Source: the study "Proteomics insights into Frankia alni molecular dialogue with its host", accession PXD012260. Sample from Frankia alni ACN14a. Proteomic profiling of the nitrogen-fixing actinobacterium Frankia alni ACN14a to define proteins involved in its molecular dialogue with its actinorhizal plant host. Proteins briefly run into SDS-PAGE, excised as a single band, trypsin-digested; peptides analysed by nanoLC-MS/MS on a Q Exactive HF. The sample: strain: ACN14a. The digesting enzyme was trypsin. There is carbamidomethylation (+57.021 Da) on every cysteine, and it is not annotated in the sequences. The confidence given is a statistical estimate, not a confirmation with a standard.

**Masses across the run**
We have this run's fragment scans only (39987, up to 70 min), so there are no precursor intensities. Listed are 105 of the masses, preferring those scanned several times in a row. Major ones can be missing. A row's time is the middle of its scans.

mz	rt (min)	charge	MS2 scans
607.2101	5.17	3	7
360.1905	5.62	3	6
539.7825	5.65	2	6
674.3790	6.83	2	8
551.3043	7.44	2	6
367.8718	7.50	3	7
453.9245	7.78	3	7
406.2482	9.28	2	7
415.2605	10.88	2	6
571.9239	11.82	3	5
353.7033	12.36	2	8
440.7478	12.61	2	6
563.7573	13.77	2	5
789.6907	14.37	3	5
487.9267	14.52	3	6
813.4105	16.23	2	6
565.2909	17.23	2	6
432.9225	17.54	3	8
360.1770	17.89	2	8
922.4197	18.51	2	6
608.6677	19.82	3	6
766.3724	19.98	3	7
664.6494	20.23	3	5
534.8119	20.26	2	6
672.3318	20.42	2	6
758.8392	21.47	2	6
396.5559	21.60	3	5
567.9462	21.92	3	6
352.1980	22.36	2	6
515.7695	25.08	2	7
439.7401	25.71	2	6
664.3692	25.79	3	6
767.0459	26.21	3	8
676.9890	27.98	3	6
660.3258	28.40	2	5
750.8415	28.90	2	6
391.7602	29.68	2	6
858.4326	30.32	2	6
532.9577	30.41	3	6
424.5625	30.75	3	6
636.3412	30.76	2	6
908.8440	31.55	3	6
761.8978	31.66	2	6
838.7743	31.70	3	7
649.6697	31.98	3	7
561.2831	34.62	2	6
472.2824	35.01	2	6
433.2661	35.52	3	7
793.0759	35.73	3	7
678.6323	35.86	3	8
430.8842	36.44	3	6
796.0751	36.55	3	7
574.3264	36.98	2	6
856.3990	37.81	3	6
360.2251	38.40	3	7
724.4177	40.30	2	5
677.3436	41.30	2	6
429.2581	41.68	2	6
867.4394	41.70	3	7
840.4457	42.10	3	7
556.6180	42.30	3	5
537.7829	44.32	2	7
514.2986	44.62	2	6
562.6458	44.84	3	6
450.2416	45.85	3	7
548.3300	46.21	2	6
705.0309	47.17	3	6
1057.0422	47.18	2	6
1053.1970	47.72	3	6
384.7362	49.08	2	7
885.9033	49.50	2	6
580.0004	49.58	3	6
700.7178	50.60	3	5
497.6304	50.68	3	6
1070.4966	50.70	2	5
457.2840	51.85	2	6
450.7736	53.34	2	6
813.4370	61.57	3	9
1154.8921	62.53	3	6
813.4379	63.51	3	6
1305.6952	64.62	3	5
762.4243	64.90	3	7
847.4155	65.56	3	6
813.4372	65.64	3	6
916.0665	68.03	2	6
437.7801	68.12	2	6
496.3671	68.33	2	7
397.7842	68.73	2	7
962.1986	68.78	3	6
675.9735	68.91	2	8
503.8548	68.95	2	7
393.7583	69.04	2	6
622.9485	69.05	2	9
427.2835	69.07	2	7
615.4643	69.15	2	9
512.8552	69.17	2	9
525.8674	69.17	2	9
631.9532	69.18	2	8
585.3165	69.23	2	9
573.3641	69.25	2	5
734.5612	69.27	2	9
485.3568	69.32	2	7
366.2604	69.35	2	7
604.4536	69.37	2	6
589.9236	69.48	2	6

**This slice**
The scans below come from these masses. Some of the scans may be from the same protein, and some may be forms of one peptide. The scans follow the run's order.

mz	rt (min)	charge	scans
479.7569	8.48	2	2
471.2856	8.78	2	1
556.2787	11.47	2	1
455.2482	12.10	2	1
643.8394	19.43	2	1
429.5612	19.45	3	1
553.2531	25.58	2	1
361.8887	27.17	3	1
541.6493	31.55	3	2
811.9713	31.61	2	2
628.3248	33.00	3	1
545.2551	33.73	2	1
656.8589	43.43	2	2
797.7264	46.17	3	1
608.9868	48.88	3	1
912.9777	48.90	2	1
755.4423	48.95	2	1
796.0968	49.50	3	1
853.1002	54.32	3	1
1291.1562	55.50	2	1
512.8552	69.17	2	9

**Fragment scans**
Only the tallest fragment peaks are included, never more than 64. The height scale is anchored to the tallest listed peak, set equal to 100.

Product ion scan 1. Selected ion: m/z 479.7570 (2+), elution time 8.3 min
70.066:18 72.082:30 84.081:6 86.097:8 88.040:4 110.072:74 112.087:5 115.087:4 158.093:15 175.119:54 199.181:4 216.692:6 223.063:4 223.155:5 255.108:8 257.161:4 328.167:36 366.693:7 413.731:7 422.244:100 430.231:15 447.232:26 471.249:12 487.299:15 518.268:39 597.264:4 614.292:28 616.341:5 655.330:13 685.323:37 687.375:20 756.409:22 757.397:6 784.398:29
Interpreted peaks: 175.119: y1 +R, 487.299: y5, 616.341: y6 +E, 687.375: y7 +A, 422.244: y8²⁺ +R, 614.292: b6, 685.323: b7 +A, 784.398: b8 +V, 158.093: y1-NH3, 257.161: y2-NH3, 413.731: y8-NH3²⁺, 255.108: b2-NH3, 597.264: b6-NH3, 88.040: a1, 471.249: prec-NH3²⁺, 72.082: imm. V, 112.087: imm. R-NH3
Candidate peptides:
#1 DRAEAAAVR [0.99]

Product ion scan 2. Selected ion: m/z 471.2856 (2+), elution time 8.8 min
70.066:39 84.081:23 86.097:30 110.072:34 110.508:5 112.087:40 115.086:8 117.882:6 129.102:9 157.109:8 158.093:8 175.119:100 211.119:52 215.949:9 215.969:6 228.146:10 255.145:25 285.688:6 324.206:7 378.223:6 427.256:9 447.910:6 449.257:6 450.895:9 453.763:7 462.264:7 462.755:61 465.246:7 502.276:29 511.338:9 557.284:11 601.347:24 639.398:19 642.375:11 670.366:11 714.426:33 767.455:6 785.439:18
Interpreted peaks: 175.119: y1 +R, 502.276: y4 +AQQ, 601.347: y5 +V, 714.426: y6 +L, 228.146: b2 +AR, 511.338: b5 +LVA, 639.398: b6 +Q, 767.455: b7 +Q, 157.109: y1-H2O, 158.093: y1-NH3, 427.256: y7-NH3²⁺, 211.119: b2-NH3, 324.206: b3-NH3, 86.097: imm. L/I, 112.087: imm. R-NH3
Candidate peptides:
#1 ARLVAQQR [0.99]

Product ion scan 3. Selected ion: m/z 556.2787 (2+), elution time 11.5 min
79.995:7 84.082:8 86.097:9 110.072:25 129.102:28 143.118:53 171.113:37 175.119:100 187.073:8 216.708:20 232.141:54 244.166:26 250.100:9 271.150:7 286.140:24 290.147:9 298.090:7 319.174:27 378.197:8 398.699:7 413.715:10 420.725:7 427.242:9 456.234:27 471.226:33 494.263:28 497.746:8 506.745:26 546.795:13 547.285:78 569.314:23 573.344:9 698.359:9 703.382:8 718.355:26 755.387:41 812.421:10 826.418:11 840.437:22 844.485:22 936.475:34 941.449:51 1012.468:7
Interpreted peaks: 175.119: y1 +R, 319.174: y3 +GS, 456.234: y4 +H, 569.314: y5 +L, 698.359: y6 +E, 755.387: y7 +G, 378.197: y7²⁺, 826.418: y8 +A, 413.715: y8²⁺, 941.449: y9 +D, 471.226: y9²⁺, 506.745: y10²⁺ +A, 171.113: b2 +VA, 286.140: b3 +D, 497.746: y10-H2O²⁺, 143.118: a2, 187.073: internal AD, 86.097: imm. L/I, 110.072: imm. H
Candidate peptides:
#1 VADAGELHGSR [0.99]

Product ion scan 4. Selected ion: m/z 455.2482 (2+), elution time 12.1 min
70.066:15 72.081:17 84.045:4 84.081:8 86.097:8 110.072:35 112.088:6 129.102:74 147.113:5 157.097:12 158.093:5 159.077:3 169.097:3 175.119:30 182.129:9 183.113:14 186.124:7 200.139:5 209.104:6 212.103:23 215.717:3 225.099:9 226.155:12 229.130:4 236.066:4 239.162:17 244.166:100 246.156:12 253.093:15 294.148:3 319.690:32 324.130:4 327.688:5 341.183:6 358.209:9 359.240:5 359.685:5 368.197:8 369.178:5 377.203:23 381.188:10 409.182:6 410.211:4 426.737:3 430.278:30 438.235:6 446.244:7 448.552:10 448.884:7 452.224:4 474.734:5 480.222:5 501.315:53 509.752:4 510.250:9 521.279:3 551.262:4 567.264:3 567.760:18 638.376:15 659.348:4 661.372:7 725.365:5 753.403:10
Interpreted peaks: 175.119: y1 +R, 246.156: y2 +A, 359.240: y3 +L, 430.278: y4 +A, 501.315: y5 +A, 638.376: y6 +H, 319.690: y6²⁺, 753.403: y7 +D, 377.203: y7²⁺, 426.737: y8²⁺ +V, 157.097: b2 +GV, 409.182: b4 +DH, 480.222: b5 +A, 551.262: b6 +A, 368.197: b8²⁺ +LA, 158.093: y1-NH3, 229.130: y2-NH3, 129.102: a2, 381.188: a4, 452.224: a5, 446.244: prec-H2O²⁺, 209.104: internal HA, 225.099: internal DH-CO, 253.093: internal DH, 324.130: internal DHA, 72.081: imm. V, 86.097: imm. L/I, 110.072: imm. H, 112.088: imm. R-NH3
Candidate peptides:
#1 GVDHAALAR [0.99]

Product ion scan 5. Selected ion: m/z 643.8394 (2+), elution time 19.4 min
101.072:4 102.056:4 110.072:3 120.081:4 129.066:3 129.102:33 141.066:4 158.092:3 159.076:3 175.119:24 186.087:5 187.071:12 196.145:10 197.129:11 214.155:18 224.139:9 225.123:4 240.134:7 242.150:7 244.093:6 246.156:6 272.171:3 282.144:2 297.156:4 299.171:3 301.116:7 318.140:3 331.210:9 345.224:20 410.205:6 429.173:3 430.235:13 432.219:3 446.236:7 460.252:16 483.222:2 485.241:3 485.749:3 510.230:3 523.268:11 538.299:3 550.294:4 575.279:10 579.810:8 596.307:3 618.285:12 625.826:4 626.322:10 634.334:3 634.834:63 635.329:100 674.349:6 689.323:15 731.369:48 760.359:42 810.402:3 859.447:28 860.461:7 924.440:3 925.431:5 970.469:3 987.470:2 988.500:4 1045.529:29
Interpreted peaks: 175.119: y1 +R, 246.156: y2 +A, 345.224: y3 +V, 460.252: y4 +D, 575.279: y5 +D, 674.349: y6 +V, 731.369: y7 +G, 430.235: y8²⁺ +K, 988.500: y9 +E, 1045.529: y10 +G, 523.268: y10²⁺, 579.810: y11²⁺ +L, 242.150: b2 +QL, 299.171: b3 +G, 158.092: y1-NH3, 485.749: y9-H2O²⁺, 224.139: b2-H2O, 225.123: b2-NH3, 282.144: b3-NH3, 410.205: b4-H2O, 538.299: b5-H2O, 596.307: b6-NH3, 810.402: b8-NH3, 924.440: b9-H2O, 925.431: b9-NH3, 101.072: a1, 214.155: a2, 634.834: prec-H2O²⁺, 635.329: prec-NH3²⁺, 159.076: internal GE-CO, 187.071: internal GE, 102.056: imm. E
Candidate peptides:
#1 QLGEKGVDDVAR [0.99]
Probable second peptide in the scan: GGADQVAAGDDGVR, 2+, precursor 644.30. Ions: 186.087: b3, 301.116: b4, 331.210: y3, 429.173: b5, 446.236: y4, 618.285: y6, 689.323: y7, 760.359: y8

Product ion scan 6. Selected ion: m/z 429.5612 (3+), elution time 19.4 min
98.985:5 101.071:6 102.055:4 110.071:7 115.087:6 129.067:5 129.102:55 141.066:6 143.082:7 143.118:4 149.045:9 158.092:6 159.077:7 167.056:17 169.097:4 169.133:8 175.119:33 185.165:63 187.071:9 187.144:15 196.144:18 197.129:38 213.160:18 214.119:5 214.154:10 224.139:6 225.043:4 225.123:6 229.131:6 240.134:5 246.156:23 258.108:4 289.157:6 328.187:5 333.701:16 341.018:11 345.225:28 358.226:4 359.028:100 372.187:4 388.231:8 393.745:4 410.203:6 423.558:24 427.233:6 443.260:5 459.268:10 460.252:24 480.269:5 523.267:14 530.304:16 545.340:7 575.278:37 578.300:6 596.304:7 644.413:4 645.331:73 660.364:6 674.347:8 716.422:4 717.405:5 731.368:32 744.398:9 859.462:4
Same neutral mass as scan 5, at another charge and at about the same time. Recurring here: scan 5's y1, y2, y3, y4, y5, y6, y7 and y10²⁺.
Interpreted peaks: 175.119: y1 +R, 246.156: y2 +A, 345.225: y3 +V, 460.252: y4 +D, 575.278: y5 +D, 674.347: y6 +V, 731.368: y7 +G, 859.462: y8 +K, 523.267: y10²⁺ +GE, 158.092: y1-NH3, 229.131: y2-NH3, 224.139: b2-H2O, 225.123: b2-NH3, 410.203: b4-H2O, 596.304: b6-NH3, 101.071: a1, 214.154: a2, 423.558: prec-H2O³⁺, 372.187: internal GEKG, 102.055: imm. E
Candidate peptides:
#1 QLGEKGVDDVAR [0.99]
Probable second peptide in the scan: LVDAAAAAR, 2+, precursor 429.25. Ions: 213.160: b2, 328.187: b3, 388.231: y4, 459.268: y5, 530.304: y6, 645.331: y7, 744.398: y8

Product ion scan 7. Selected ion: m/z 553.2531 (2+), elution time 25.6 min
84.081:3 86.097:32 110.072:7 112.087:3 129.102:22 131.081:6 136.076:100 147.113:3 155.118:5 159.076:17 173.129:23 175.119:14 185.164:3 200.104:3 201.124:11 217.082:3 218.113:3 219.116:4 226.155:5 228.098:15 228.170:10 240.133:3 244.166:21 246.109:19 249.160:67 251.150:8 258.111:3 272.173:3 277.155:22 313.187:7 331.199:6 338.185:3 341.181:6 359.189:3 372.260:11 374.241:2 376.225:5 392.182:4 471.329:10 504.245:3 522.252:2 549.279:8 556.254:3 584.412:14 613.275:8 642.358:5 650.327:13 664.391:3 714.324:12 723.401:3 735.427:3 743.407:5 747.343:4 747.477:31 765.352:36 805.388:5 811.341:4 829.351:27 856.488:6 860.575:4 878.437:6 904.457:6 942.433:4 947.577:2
Interpreted peaks: 175.119: y1 +R, 338.185: y2 +Y, 556.254: y4 +AM(+15.99), 613.275: y5 +G, 714.324: y6 +T, 829.351: y7 +D, 942.433: y8 +L, 277.155: b2 +YL, 392.182: b3 +D, 549.279: y5-CH4SO, 650.327: y6-CH4SO, 765.352: y7-CH4SO, 811.341: y7-H2O, 878.437: y8-CH4SO, 249.160: a2, 217.082: internal DT, 86.097: imm. L/I, 112.087: imm. R-NH3, 136.076: imm. Y
Candidate peptides:
#1 YLDTGAM(+15.99)YR [0.99]
Probable second peptide in the scan: TGSIYIVKPK, 2+, precursor 553.33. Ions: 147.113: y1, 159.076: b2, 244.166: y2, 246.109: b3, 372.260: y3, 471.329: y4, 522.252: b5, 584.412: y5, 747.477: y6

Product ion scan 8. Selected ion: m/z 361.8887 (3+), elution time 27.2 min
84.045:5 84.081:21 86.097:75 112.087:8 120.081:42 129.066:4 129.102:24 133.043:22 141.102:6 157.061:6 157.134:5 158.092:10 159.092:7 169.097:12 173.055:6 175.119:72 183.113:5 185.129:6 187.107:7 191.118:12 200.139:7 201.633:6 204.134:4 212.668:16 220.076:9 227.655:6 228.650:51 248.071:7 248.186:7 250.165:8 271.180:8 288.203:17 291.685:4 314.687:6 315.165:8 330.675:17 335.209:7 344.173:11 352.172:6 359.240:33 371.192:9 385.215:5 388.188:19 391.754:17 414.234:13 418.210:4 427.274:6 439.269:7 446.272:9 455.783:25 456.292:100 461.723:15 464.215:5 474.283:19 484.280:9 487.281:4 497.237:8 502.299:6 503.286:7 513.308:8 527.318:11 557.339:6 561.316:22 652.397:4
Interpreted peaks: 175.119: y1 +R, 288.203: y2 +L, 359.240: y3 +A, 456.292: y4 +P, 228.650: y4²⁺, 557.339: y5 +T, 200.139: b2 +AK, 315.165: b3 +D, 414.234: b4 +V, 527.318: b5 +L, 314.687: b6²⁺ +T, 158.092: y1-NH3, 271.180: y2-NH3, 439.269: y4-NH3, 183.113: b2-NH3, 446.272: b9-H2O²⁺, 141.102: internal PA-CO, 157.134: internal AL-CO, 169.097: internal PA, 185.129: internal AL, 84.081: imm. K-NH3, 86.097: imm. L/I, 112.087: imm. R-NH3
Candidate peptides:
#1 AKDVLTPALR [0.99]

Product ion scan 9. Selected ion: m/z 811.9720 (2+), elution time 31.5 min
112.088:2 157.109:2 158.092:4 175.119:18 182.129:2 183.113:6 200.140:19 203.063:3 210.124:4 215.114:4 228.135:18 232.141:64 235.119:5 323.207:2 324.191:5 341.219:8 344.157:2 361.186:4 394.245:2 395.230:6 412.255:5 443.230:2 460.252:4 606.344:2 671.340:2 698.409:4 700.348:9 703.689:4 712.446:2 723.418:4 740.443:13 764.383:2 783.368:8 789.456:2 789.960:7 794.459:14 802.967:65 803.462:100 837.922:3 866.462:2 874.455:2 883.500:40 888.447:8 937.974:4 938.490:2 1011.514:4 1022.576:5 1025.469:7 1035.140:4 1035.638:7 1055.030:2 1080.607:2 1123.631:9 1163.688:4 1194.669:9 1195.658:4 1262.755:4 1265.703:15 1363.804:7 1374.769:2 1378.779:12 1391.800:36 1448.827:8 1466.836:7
Interpreted peaks: 175.119: y1 +R, 232.141: y2 +G, 361.186: y3 +E, 460.252: y4 +V, 883.500: y9, 606.344: y12²⁺ +ATR, 698.409: y14²⁺ +IA, 228.135: b2 +QV, 341.219: b3 +I, 412.255: b4 +A, 740.443: b7 +ATR, 1163.688: b12, 1262.755: b13 +V, 1391.800: b14 +E, 1448.827: b15 +G, 157.109: y1-H2O, 158.092: y1-NH3, 215.114: y2-NH3, 344.157: y3-NH3, 443.230: y4-NH3, 1022.576: y10-NH3, 1123.631: y11-NH3, 1194.669: y12-NH3, 1265.703: y13-NH3, 1378.779: y14-NH3, 210.124: b2-H2O, 323.207: b3-H2O, 324.191: b3-NH3, 394.245: b4-H2O, 395.230: b4-NH3, 723.418: b7-NH3, 1374.769: b14-NH3, 200.140: a2, 712.446: a7, 1363.804: a14, 802.967: prec-H2O²⁺, 803.462: prec-NH3²⁺, 112.088: imm. R-NH3
Candidate peptides:
#1 QVIAATRPGGIVVEGR [0.99]

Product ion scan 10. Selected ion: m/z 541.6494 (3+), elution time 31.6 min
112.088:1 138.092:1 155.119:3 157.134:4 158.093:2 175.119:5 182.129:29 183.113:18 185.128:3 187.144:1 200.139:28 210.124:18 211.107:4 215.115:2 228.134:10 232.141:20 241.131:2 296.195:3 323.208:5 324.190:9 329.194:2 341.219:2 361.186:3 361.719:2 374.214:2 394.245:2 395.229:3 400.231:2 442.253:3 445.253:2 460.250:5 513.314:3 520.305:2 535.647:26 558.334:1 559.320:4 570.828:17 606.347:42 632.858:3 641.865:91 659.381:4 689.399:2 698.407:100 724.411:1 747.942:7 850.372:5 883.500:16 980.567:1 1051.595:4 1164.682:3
The same neutral mass as scan 9, at another charge and at about the same time. Shared peaks include that scan's b3, y1, y2, y3, y4, y9, y12²⁺ and y14²⁺.
Interpreted peaks: 175.119: y1 +R, 232.141: y2 +G, 361.186: y3 +E, 460.250: y4 +V, 559.320: y5 +V, 883.500: y9, 442.253: y9²⁺, 520.305: y10²⁺ +R, 570.828: y11²⁺ +T, 606.347: y12²⁺ +A, 641.865: y13²⁺ +A, 698.407: y14²⁺ +I, 747.942: y15²⁺ +V, 228.134: b2 +QV, 341.219: b3 +I, 158.093: y1-NH3, 215.115: y2-NH3, 632.858: y13-H2O²⁺, 689.399: y14-H2O²⁺, 210.124: b2-H2O, 211.107: b2-NH3, 323.208: b3-H2O, 324.190: b3-NH3, 394.245: b4-H2O, 395.229: b4-NH3, 361.719: b7-H2O²⁺, 200.139: a2, 535.647: prec-H2O³⁺, 157.134: internal IA-CO, 185.128: internal IA, 329.194: internal ATR, 400.231: internal AATR, 112.088: imm. R-NH3
Candidate peptides:
#1 QVIAATRPGGIVVEGR [0.99]

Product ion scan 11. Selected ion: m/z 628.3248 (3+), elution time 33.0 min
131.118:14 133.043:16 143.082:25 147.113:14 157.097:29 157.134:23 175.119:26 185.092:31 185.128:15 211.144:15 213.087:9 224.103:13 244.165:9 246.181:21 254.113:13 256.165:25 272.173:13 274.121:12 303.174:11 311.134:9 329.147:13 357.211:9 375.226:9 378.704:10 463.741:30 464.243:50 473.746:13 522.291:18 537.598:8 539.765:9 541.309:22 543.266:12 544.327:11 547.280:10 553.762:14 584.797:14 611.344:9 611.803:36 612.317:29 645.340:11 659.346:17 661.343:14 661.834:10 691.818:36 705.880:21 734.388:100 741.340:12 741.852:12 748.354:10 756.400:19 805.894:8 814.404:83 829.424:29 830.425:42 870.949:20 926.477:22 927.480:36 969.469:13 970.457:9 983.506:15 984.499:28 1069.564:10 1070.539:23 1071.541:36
Interpreted peaks: 147.113: y1 +K, 246.181: y2 +V, 375.226: y3 +E, 522.291: y4 +F, 659.346: y5 +H, 1069.564: y9, 705.880: y13²⁺, 734.388: y14²⁺ +G, 870.949: y16²⁺ +LC, 143.082: b2 +AA, 256.165: b3 +L, 814.404: b9, 357.211: y3-H2O, 805.894: y15-NH3²⁺, 133.043: imm. C(cam)
Candidate peptides:
#1 AALCGGAGRPEALHFEVK [0.99]
Probable second peptide in the scan: SPSGPPSPELMR, 2+, precursor 627.81. Ions: 175.119: y1, 185.092: b2, 329.147: b4, 645.340: y5, 829.424: y7, 926.477: y8

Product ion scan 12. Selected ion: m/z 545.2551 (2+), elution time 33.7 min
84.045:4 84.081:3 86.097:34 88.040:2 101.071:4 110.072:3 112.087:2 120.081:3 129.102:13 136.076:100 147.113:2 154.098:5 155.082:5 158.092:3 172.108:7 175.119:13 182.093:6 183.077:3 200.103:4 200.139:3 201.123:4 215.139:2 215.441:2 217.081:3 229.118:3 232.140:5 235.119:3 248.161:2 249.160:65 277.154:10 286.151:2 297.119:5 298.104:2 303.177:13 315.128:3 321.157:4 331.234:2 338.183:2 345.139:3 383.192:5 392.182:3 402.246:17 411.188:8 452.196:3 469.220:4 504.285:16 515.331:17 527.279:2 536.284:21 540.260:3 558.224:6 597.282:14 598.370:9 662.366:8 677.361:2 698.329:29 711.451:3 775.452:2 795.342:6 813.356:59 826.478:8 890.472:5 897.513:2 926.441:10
Relative to scan 7, this peptide measures about 16.00 Da lighter. Recurring here: that scan's b2, b3, y1 and y2. Shifted by that mass: that scan's y4 to 540.260, y5 to 597.282, y6 to 698.329, y7 to 813.356, y8 to 926.441.
Interpreted peaks: 175.119: y1 +R, 338.183: y2 +Y, 469.220: y3 +M, 540.260: y4 +A, 597.282: y5 +G, 698.329: y6 +T, 813.356: y7 +D, 926.441: y8 +L, 277.154: b2 +YL, 392.182: b3 +D, 158.092: y1-NH3, 321.157: y2-NH3, 452.196: y3-NH3, 795.342: y7-H2O, 249.160: a2, 201.123: internal LD-CO, 217.081: internal DT, 229.118: internal LD, 345.139: internal DTGA, 86.097: imm. L/I, 88.040: imm. D, 112.087: imm. R-NH3, 136.076: imm. Y
Candidate peptides:
#1 YLDTGAMYR [0.99]

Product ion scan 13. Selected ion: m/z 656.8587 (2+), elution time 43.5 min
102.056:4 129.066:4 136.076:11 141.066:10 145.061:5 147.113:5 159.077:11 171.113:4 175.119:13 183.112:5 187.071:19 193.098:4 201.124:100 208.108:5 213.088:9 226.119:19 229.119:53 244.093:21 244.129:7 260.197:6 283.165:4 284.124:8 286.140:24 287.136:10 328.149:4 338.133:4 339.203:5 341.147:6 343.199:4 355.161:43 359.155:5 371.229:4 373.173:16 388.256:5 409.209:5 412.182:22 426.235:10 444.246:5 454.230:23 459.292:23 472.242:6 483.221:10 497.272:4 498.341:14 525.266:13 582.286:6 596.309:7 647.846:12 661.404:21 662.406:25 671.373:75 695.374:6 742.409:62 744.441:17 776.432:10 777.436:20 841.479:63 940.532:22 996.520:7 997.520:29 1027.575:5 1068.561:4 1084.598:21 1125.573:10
Interpreted peaks: 147.113: y1 +K, 260.197: y2 +I, 388.256: y3 +Q, 459.292: y4 +A, 671.373: y6 +PD, 742.409: y7 +A, 841.479: y8 +V, 1027.575: y10 +SV, 1084.598: y11 +G, 229.119: b2 +DI, 286.140: b3 +G, 373.173: b4 +S, 472.242: b5 +V, 371.229: y3-NH3, 355.161: b4-H2O, 454.230: b5-H2O, 201.124: a2, 444.246: a5, 145.061: internal GS, 171.113: internal IG, 213.088: internal PD, 226.119: internal GSV-H2O, 244.129: internal GSV, 284.124: internal APD, 343.199: internal GSVV, 412.182: internal PDAQ, 525.266: internal PDAQI
Candidate peptides:
#1 DIGSVVAPDAQIK [0.99]
Probable second peptide in the scan: GEGAGYDYPILR, 2+, precursor 655.82. Ions: 175.119: y1, 187.071: b2, 244.093: b3, 498.341: y4, 661.404: y5, 776.432: y6, 996.520: y8

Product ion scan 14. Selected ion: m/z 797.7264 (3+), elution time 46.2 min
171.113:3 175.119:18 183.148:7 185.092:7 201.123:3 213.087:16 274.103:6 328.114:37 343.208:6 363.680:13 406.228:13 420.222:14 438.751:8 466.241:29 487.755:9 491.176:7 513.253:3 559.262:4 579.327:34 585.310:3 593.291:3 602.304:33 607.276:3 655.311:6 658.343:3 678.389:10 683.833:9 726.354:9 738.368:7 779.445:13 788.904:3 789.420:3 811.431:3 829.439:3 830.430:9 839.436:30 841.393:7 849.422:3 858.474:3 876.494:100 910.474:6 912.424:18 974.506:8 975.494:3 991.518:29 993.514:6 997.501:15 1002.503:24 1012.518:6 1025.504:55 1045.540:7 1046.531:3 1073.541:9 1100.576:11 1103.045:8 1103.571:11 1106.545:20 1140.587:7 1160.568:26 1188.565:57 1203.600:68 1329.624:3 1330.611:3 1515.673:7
Interpreted peaks: 175.119: y1 +R, 466.241: y4 +GAY, 579.327: y5 +I, 678.389: y6 +V, 779.445: y7 +T, 876.494: y8 +P, 438.751: y8²⁺, 991.518: y9 +D, 1106.545: y10 +D, 1203.600: y11 +P, 602.304: y11²⁺, 683.833: y12²⁺ +Y, 997.501: y18²⁺, 1103.045: y21²⁺ +PGG, 655.311: b7, 841.393: b9 +GE, 912.424: b10 +A, 1025.504: b11 +L, 513.253: b11²⁺, 1188.565: b12 +Y, 1515.673: b15 +PDD, 858.474: y8-H2O, 974.506: y9-NH3, 487.755: y9-NH3²⁺, 593.291: y11-H2O²⁺, 1160.568: a12, 171.113: internal IG, 185.092: internal PD-CO, 201.123: internal TV, 213.087: internal PD, 328.114: internal PDD, 491.176: internal YPDD
Candidate peptides:
#1 DAPGGTRGEALYPDDPTVIGAYR [0.99]

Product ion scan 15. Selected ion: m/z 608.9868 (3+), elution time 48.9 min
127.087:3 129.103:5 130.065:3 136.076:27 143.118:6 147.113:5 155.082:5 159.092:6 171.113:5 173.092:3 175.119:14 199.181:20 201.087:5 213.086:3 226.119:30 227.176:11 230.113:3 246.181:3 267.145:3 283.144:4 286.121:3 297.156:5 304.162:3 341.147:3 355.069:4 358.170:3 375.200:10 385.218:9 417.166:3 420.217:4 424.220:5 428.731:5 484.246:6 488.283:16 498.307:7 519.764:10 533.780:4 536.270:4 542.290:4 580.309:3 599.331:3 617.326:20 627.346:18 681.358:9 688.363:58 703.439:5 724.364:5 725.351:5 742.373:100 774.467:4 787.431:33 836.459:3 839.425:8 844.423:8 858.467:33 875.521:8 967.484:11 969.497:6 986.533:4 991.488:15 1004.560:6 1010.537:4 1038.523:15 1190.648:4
Interpreted peaks: 175.119: y1 +R, 304.162: y2 +E, 375.200: y3 +A, 488.283: y4 +L, 617.326: y5 +E, 688.363: y6 +A, 787.431: y7 +V, 858.467: y8 +A, 986.533: y9 +Q, 542.290: y10²⁺ +P, 385.218: b3 +RID, 498.307: b4 +I, 627.346: b5 +E, 742.373: b6 +D, 839.425: b7 +P, 420.217: b7²⁺, 967.484: b8 +Q, 484.246: b8²⁺, 1038.523: b9 +A, 519.764: b9²⁺, 358.170: y3-NH3, 969.497: y9-NH3, 533.780: y10-NH3²⁺, 127.087: b2-NH3²⁺, 724.364: b6-H2O, 725.351: b6-NH3, 143.118: internal AV-CO, 171.113: internal AV, 173.092: internal AE-CO, 201.087: internal AE, 213.086: internal DP, 226.119: internal PQ, 297.156: internal PQA, 341.147: internal DPQ
Candidate peptides:
#1 RIDIEDPQAVAELAER [0.99]
Probable second peptide in the scan: ILFYTGVNYK, 2+, precursor 609.33. Ions: 147.113: y1, 227.176: b2, 424.220: y3, 580.309: y5, 681.358: y6, 844.423: y7, 991.488: y8

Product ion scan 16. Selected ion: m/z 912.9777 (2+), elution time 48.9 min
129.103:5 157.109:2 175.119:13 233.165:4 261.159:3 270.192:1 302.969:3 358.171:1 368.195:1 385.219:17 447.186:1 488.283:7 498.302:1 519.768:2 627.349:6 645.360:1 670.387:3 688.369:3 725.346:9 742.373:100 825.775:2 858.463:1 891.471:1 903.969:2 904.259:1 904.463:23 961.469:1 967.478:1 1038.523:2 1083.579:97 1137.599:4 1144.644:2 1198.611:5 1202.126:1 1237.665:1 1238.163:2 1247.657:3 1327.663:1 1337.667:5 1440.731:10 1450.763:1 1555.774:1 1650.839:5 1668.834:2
The same neutral mass as scan 15, in a different charge state and at about the same time. The peaks in common include scan 15's b6, b8, b9, b9²⁺, y1, y4, y6 and y8.
Interpreted peaks: 175.119: y1 +R, 488.283: y4 +LAE, 688.369: y6 +AE, 858.463: y8 +AV, 1083.579: y10 +PQ, 1198.611: y11 +D, 1327.663: y12 +E, 1440.731: y13 +I, 1555.774: y14 +D, 1668.834: y15 +I, 270.192: b2 +RI, 385.219: b3 +D, 498.302: b4 +I, 627.349: b5 +E, 742.373: b6 +D, 967.478: b8 +PQ, 1038.523: b9 +A, 519.768: b9²⁺, 1137.599: b10 +V, 1337.667: b12 +AE, 1450.763: b13 +L, 1650.839: b15 +AE, 157.109: y1-H2O, 358.171: y3-NH3, 368.195: b3-NH3, 725.346: b6-NH3, 903.969: prec-H2O²⁺, 904.463: prec-NH3²⁺
Candidate peptides:
#1 RIDIEDPQAVAELAER [0.99]

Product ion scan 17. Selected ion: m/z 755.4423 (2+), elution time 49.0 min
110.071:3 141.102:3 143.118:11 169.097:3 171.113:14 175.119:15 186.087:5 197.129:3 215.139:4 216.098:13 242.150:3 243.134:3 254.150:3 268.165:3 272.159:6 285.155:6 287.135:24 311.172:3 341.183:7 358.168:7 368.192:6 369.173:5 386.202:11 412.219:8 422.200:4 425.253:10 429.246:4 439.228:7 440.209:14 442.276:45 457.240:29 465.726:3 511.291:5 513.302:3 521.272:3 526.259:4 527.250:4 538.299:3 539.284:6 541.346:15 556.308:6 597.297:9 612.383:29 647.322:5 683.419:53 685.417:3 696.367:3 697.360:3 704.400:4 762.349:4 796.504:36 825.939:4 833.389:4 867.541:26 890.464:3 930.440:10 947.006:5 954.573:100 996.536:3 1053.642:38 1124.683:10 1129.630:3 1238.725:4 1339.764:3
Interpreted peaks: 175.119: y1 +R, 442.276: y4 +PAV, 541.346: y5 +V, 612.383: y6 +A, 683.419: y7 +A, 796.504: y8 +I, 867.541: y9 +A, 954.573: y10 +S, 1053.642: y11 +V, 1124.683: y12 +A, 1238.725: y13 +N, 1339.764: y14 +T, 171.113: b2 +AV, 272.159: b3 +T, 386.202: b4 +N, 457.240: b5 +A, 556.308: b6 +V, 425.253: y4-NH3, 254.150: b3-H2O, 368.192: b4-H2O, 369.173: b4-NH3, 439.228: b5-H2O, 538.299: b6-H2O, 539.284: b6-NH3, 696.367: b8-H2O, 143.118: a2, 429.246: a5, 141.102: internal PA-CO, 169.097: internal PA, 186.087: internal NA, 197.129: internal VP, 216.098: internal TN, 242.150: internal AAV, 268.165: internal AVP, 285.155: internal NAV, 287.135: internal TNA
Candidate peptides:
#1 AVTNAVSAIAAVPAVR [0.99]

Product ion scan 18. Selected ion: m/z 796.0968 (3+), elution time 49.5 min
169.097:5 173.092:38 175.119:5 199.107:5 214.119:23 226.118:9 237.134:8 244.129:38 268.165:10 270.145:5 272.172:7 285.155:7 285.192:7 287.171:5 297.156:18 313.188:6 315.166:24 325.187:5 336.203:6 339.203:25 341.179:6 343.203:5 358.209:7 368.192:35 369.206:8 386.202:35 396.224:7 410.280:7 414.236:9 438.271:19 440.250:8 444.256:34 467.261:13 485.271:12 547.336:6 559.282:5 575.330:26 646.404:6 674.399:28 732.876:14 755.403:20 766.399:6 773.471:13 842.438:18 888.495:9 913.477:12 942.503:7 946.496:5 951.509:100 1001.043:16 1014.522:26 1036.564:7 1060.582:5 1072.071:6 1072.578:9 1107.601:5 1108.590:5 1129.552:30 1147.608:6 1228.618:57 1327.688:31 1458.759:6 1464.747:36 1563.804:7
Interpreted peaks: 175.119: y1 +R, 272.172: y2 +P, 444.256: y4 +TA, 559.282: y5 +D, 755.403: y7 +PV, 842.438: y8 +S, 913.477: y9 +A, 1014.522: y10 +T, 1129.552: y11 +D, 1228.618: y12 +V, 1327.688: y13 +V, 1464.747: y14 +H, 732.876: y14²⁺, 1563.804: y15 +V, 951.509: y19²⁺, 1001.043: y20²⁺ +V, 1036.564: y21²⁺ +A, 1072.071: y22²⁺ +A, 1107.601: y23²⁺ +A, 173.092: b2 +TA, 244.129: b3 +A, 315.166: b4 +A, 386.202: b5 +A, 485.271: b6 +V, 214.119: y4-NH3²⁺, 369.206: y7-H2O²⁺, 942.503: y19-H2O²⁺, 226.118: b3-H2O, 297.156: b4-H2O, 368.192: b5-H2O, 467.261: b6-H2O, 287.171: a4, 358.209: a5, 169.097: internal AP, 237.134: internal VH, 268.165: internal AVP, 270.145: internal TAP, 285.155: internal AAAA, 313.188: internal AAAV, 325.187: internal AVPG, 336.203: internal VHV, 339.203: internal AAVP, 438.271: internal PGLAV, 575.330: internal PGLAVH, 1072.578: y22²⁺ M+1
Candidate peptides:
#1 TAAAAVPGLAVHVVDTASPVDTAPR [0.99]

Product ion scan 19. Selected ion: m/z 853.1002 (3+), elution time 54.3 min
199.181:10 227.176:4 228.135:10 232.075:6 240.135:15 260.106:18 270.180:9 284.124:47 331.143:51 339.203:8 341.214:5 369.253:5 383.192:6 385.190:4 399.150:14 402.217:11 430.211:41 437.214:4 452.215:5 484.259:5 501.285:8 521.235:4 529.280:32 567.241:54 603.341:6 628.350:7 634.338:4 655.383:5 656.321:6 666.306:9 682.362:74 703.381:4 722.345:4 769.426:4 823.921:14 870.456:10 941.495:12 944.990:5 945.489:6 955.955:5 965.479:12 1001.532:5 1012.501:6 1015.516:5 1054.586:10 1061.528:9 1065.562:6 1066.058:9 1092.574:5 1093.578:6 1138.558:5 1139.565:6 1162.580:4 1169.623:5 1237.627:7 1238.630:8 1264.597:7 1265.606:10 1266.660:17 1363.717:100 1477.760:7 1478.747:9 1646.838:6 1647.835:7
Interpreted peaks: 656.321: y5, 769.426: y6 +L, 870.456: y7 +T, 941.495: y8 +A, 1054.586: y9 +L, 1169.623: y10 +D, 1266.660: y11 +P, 1363.717: y12 +P, 682.362: y12²⁺, 1478.747: y13 +D, 1646.838: y15 +PA, 823.921: y15²⁺, 965.479: y18²⁺ +PAD, 260.106: b2 +VC, 331.143: b3 +A, 430.211: b4 +V, 529.280: b5 +V, 628.350: b6 +V, 402.217: a4, 501.285: a5, 232.075: internal CA, 270.180: internal AVV, 284.124: internal PAD, 369.253: internal AVVV, 383.192: internal VPAD, 399.150: internal DPAD, 452.215: internal PADPA, 567.241: internal PADPAD, 1647.835: y15 M+1
Candidate peptides:
#1 VCAVVVPADPADPPDLATLCAHLR [0.99]

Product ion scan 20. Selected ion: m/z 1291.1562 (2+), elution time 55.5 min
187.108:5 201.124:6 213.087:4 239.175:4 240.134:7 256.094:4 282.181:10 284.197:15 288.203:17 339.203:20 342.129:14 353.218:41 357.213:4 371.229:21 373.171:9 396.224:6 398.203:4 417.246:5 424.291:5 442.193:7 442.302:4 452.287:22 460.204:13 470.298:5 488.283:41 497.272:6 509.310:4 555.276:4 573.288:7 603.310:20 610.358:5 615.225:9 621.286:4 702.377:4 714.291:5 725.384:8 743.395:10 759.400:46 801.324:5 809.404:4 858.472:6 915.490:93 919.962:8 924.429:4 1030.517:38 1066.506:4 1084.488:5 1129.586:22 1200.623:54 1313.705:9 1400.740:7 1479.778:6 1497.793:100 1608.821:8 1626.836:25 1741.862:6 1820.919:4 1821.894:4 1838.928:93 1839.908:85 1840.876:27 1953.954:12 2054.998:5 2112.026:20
Interpreted peaks: 288.203: y2 +IR, 417.246: y3 +E, 488.283: y4 +A, 603.310: y5 +D, 702.377: y6 +V, 759.400: y7 +G, 858.472: y8 +V, 915.490: y9 +G, 1030.517: y10 +D, 1129.586: y11 +V, 1200.623: y12 +A, 1313.705: y13 +I, 1400.740: y14 +S, 1497.793: y15 +P, 1626.836: y16 +E, 1741.862: y17 +D, 1838.928: y18 +P, 919.962: y18²⁺, 1953.954: y19 +D, 2054.998: y20 +T, 2112.026: y21 +G, 284.197: b3 +AVL, 371.229: b4 +S, 470.298: b5 +V, 743.395: b8 +GTD, 1479.778: y15-H2O, 1608.821: y16-H2O, 1820.919: y18-H2O, 1821.894: y18-NH3, 353.218: b4-H2O, 452.287: b5-H2O, 509.310: b6-H2O, 610.358: b7-H2O, 725.384: b8-H2O, 1066.506: b11-H2O, 442.302: a5, 187.108: internal SV, 201.124: internal LS, 213.087: internal DP, 342.129: internal PDE, 357.213: internal LSVG, 373.171: internal VGTD
Candidate peptides:
#1 AVLSVGTDPDEPSIAVDGVGVDAEIR [0.99]

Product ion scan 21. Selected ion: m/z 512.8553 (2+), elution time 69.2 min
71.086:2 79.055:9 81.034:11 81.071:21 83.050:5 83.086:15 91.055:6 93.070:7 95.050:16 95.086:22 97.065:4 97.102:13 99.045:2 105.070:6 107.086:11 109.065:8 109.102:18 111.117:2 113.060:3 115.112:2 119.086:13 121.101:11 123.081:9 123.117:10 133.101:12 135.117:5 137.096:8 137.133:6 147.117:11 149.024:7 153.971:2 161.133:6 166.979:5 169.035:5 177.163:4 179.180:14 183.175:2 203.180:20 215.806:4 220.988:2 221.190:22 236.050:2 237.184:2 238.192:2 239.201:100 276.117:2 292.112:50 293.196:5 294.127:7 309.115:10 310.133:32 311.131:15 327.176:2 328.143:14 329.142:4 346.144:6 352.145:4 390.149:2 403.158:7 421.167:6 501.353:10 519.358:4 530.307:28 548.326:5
Interpreted peaks: no ion series assigned
Candidate peptides: unknown

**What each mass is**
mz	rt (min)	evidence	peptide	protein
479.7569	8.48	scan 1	DRAEAAAVR	Long-chain-fatty-acid-CoA ligase (Q0RF46)
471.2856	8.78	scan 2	ARLVAQQR	cmk
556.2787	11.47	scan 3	VADAGELHGSR	non-specific serine/threonine protein kinase (Q0RRX7)
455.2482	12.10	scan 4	GVDHAALAR	Long-chain-fatty-acid-CoA ligase (Q0RF46)
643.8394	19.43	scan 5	QLGEKGVDDVAR	cmk
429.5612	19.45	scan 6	QLGEKGVDDVAR	cmk
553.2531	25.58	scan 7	YLDTGAM(+15.99)YR	cmk
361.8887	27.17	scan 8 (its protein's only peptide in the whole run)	AKDVLTPALR	Roadblock/LAMTOR2 domain-containing protein (Q0RRK8) (rests on one peptide)
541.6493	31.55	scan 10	QVIAATRPGGIVVEGR	cmk
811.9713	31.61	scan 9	QVIAATRPGGIVVEGR	cmk
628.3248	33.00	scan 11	AALCGGAGRPEALHFEVK	Long-chain-fatty-acid-CoA ligase (Q0RF46)
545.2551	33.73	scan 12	YLDTGAMYR	cmk
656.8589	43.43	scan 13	DIGSVVAPDAQIK	cmk
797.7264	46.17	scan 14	DAPGGTRGEALYPDDPTVIGAYR	non-specific serine/threonine protein kinase (Q0RRX7)
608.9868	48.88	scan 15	RIDIEDPQAVAELAER	cmk
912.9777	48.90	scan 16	RIDIEDPQAVAELAER	cmk
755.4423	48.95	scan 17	AVTNAVSAIAAVPAVR	cmk
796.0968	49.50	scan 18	TAAAAVPGLAVHVVDTASPVDTAPR	Long-chain-fatty-acid-CoA ligase (Q0RF46)
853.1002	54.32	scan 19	VCAVVVPADPADPPDLATLCAHLR	Long-chain-fatty-acid-CoA ligase (Q0RF46)
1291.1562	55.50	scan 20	AVLSVGTDPDEPSIAVDGVGVDAEIR	cmk
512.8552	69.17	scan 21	unknown	-

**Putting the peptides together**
- Scans 1, 4, 11, 18 and 19: 5 peptides of Long-chain-fatty-acid-CoA ligase (FRAAL5272, Q0RF46). These scans cover residues 40-48, 116-149, 304-321 and 474-497 of its 535 residues.
- Scans 2, 5, 6, 7, 9, 10, 12, 13, 15, 16, 17 and 20: 8 peptides of Cytidylate kinase (cmk, Q0RNI6). These scans cover residues 52-60, 70-111, 114-166 and 183-194 of its 249 residues.
- Scans 3 and 14: 2 peptides of non-specific serine/threonine protein kinase (FRAAL1023, Q0RRX7). These scans cover residues 9-31 and 373-383 of its 731 residues.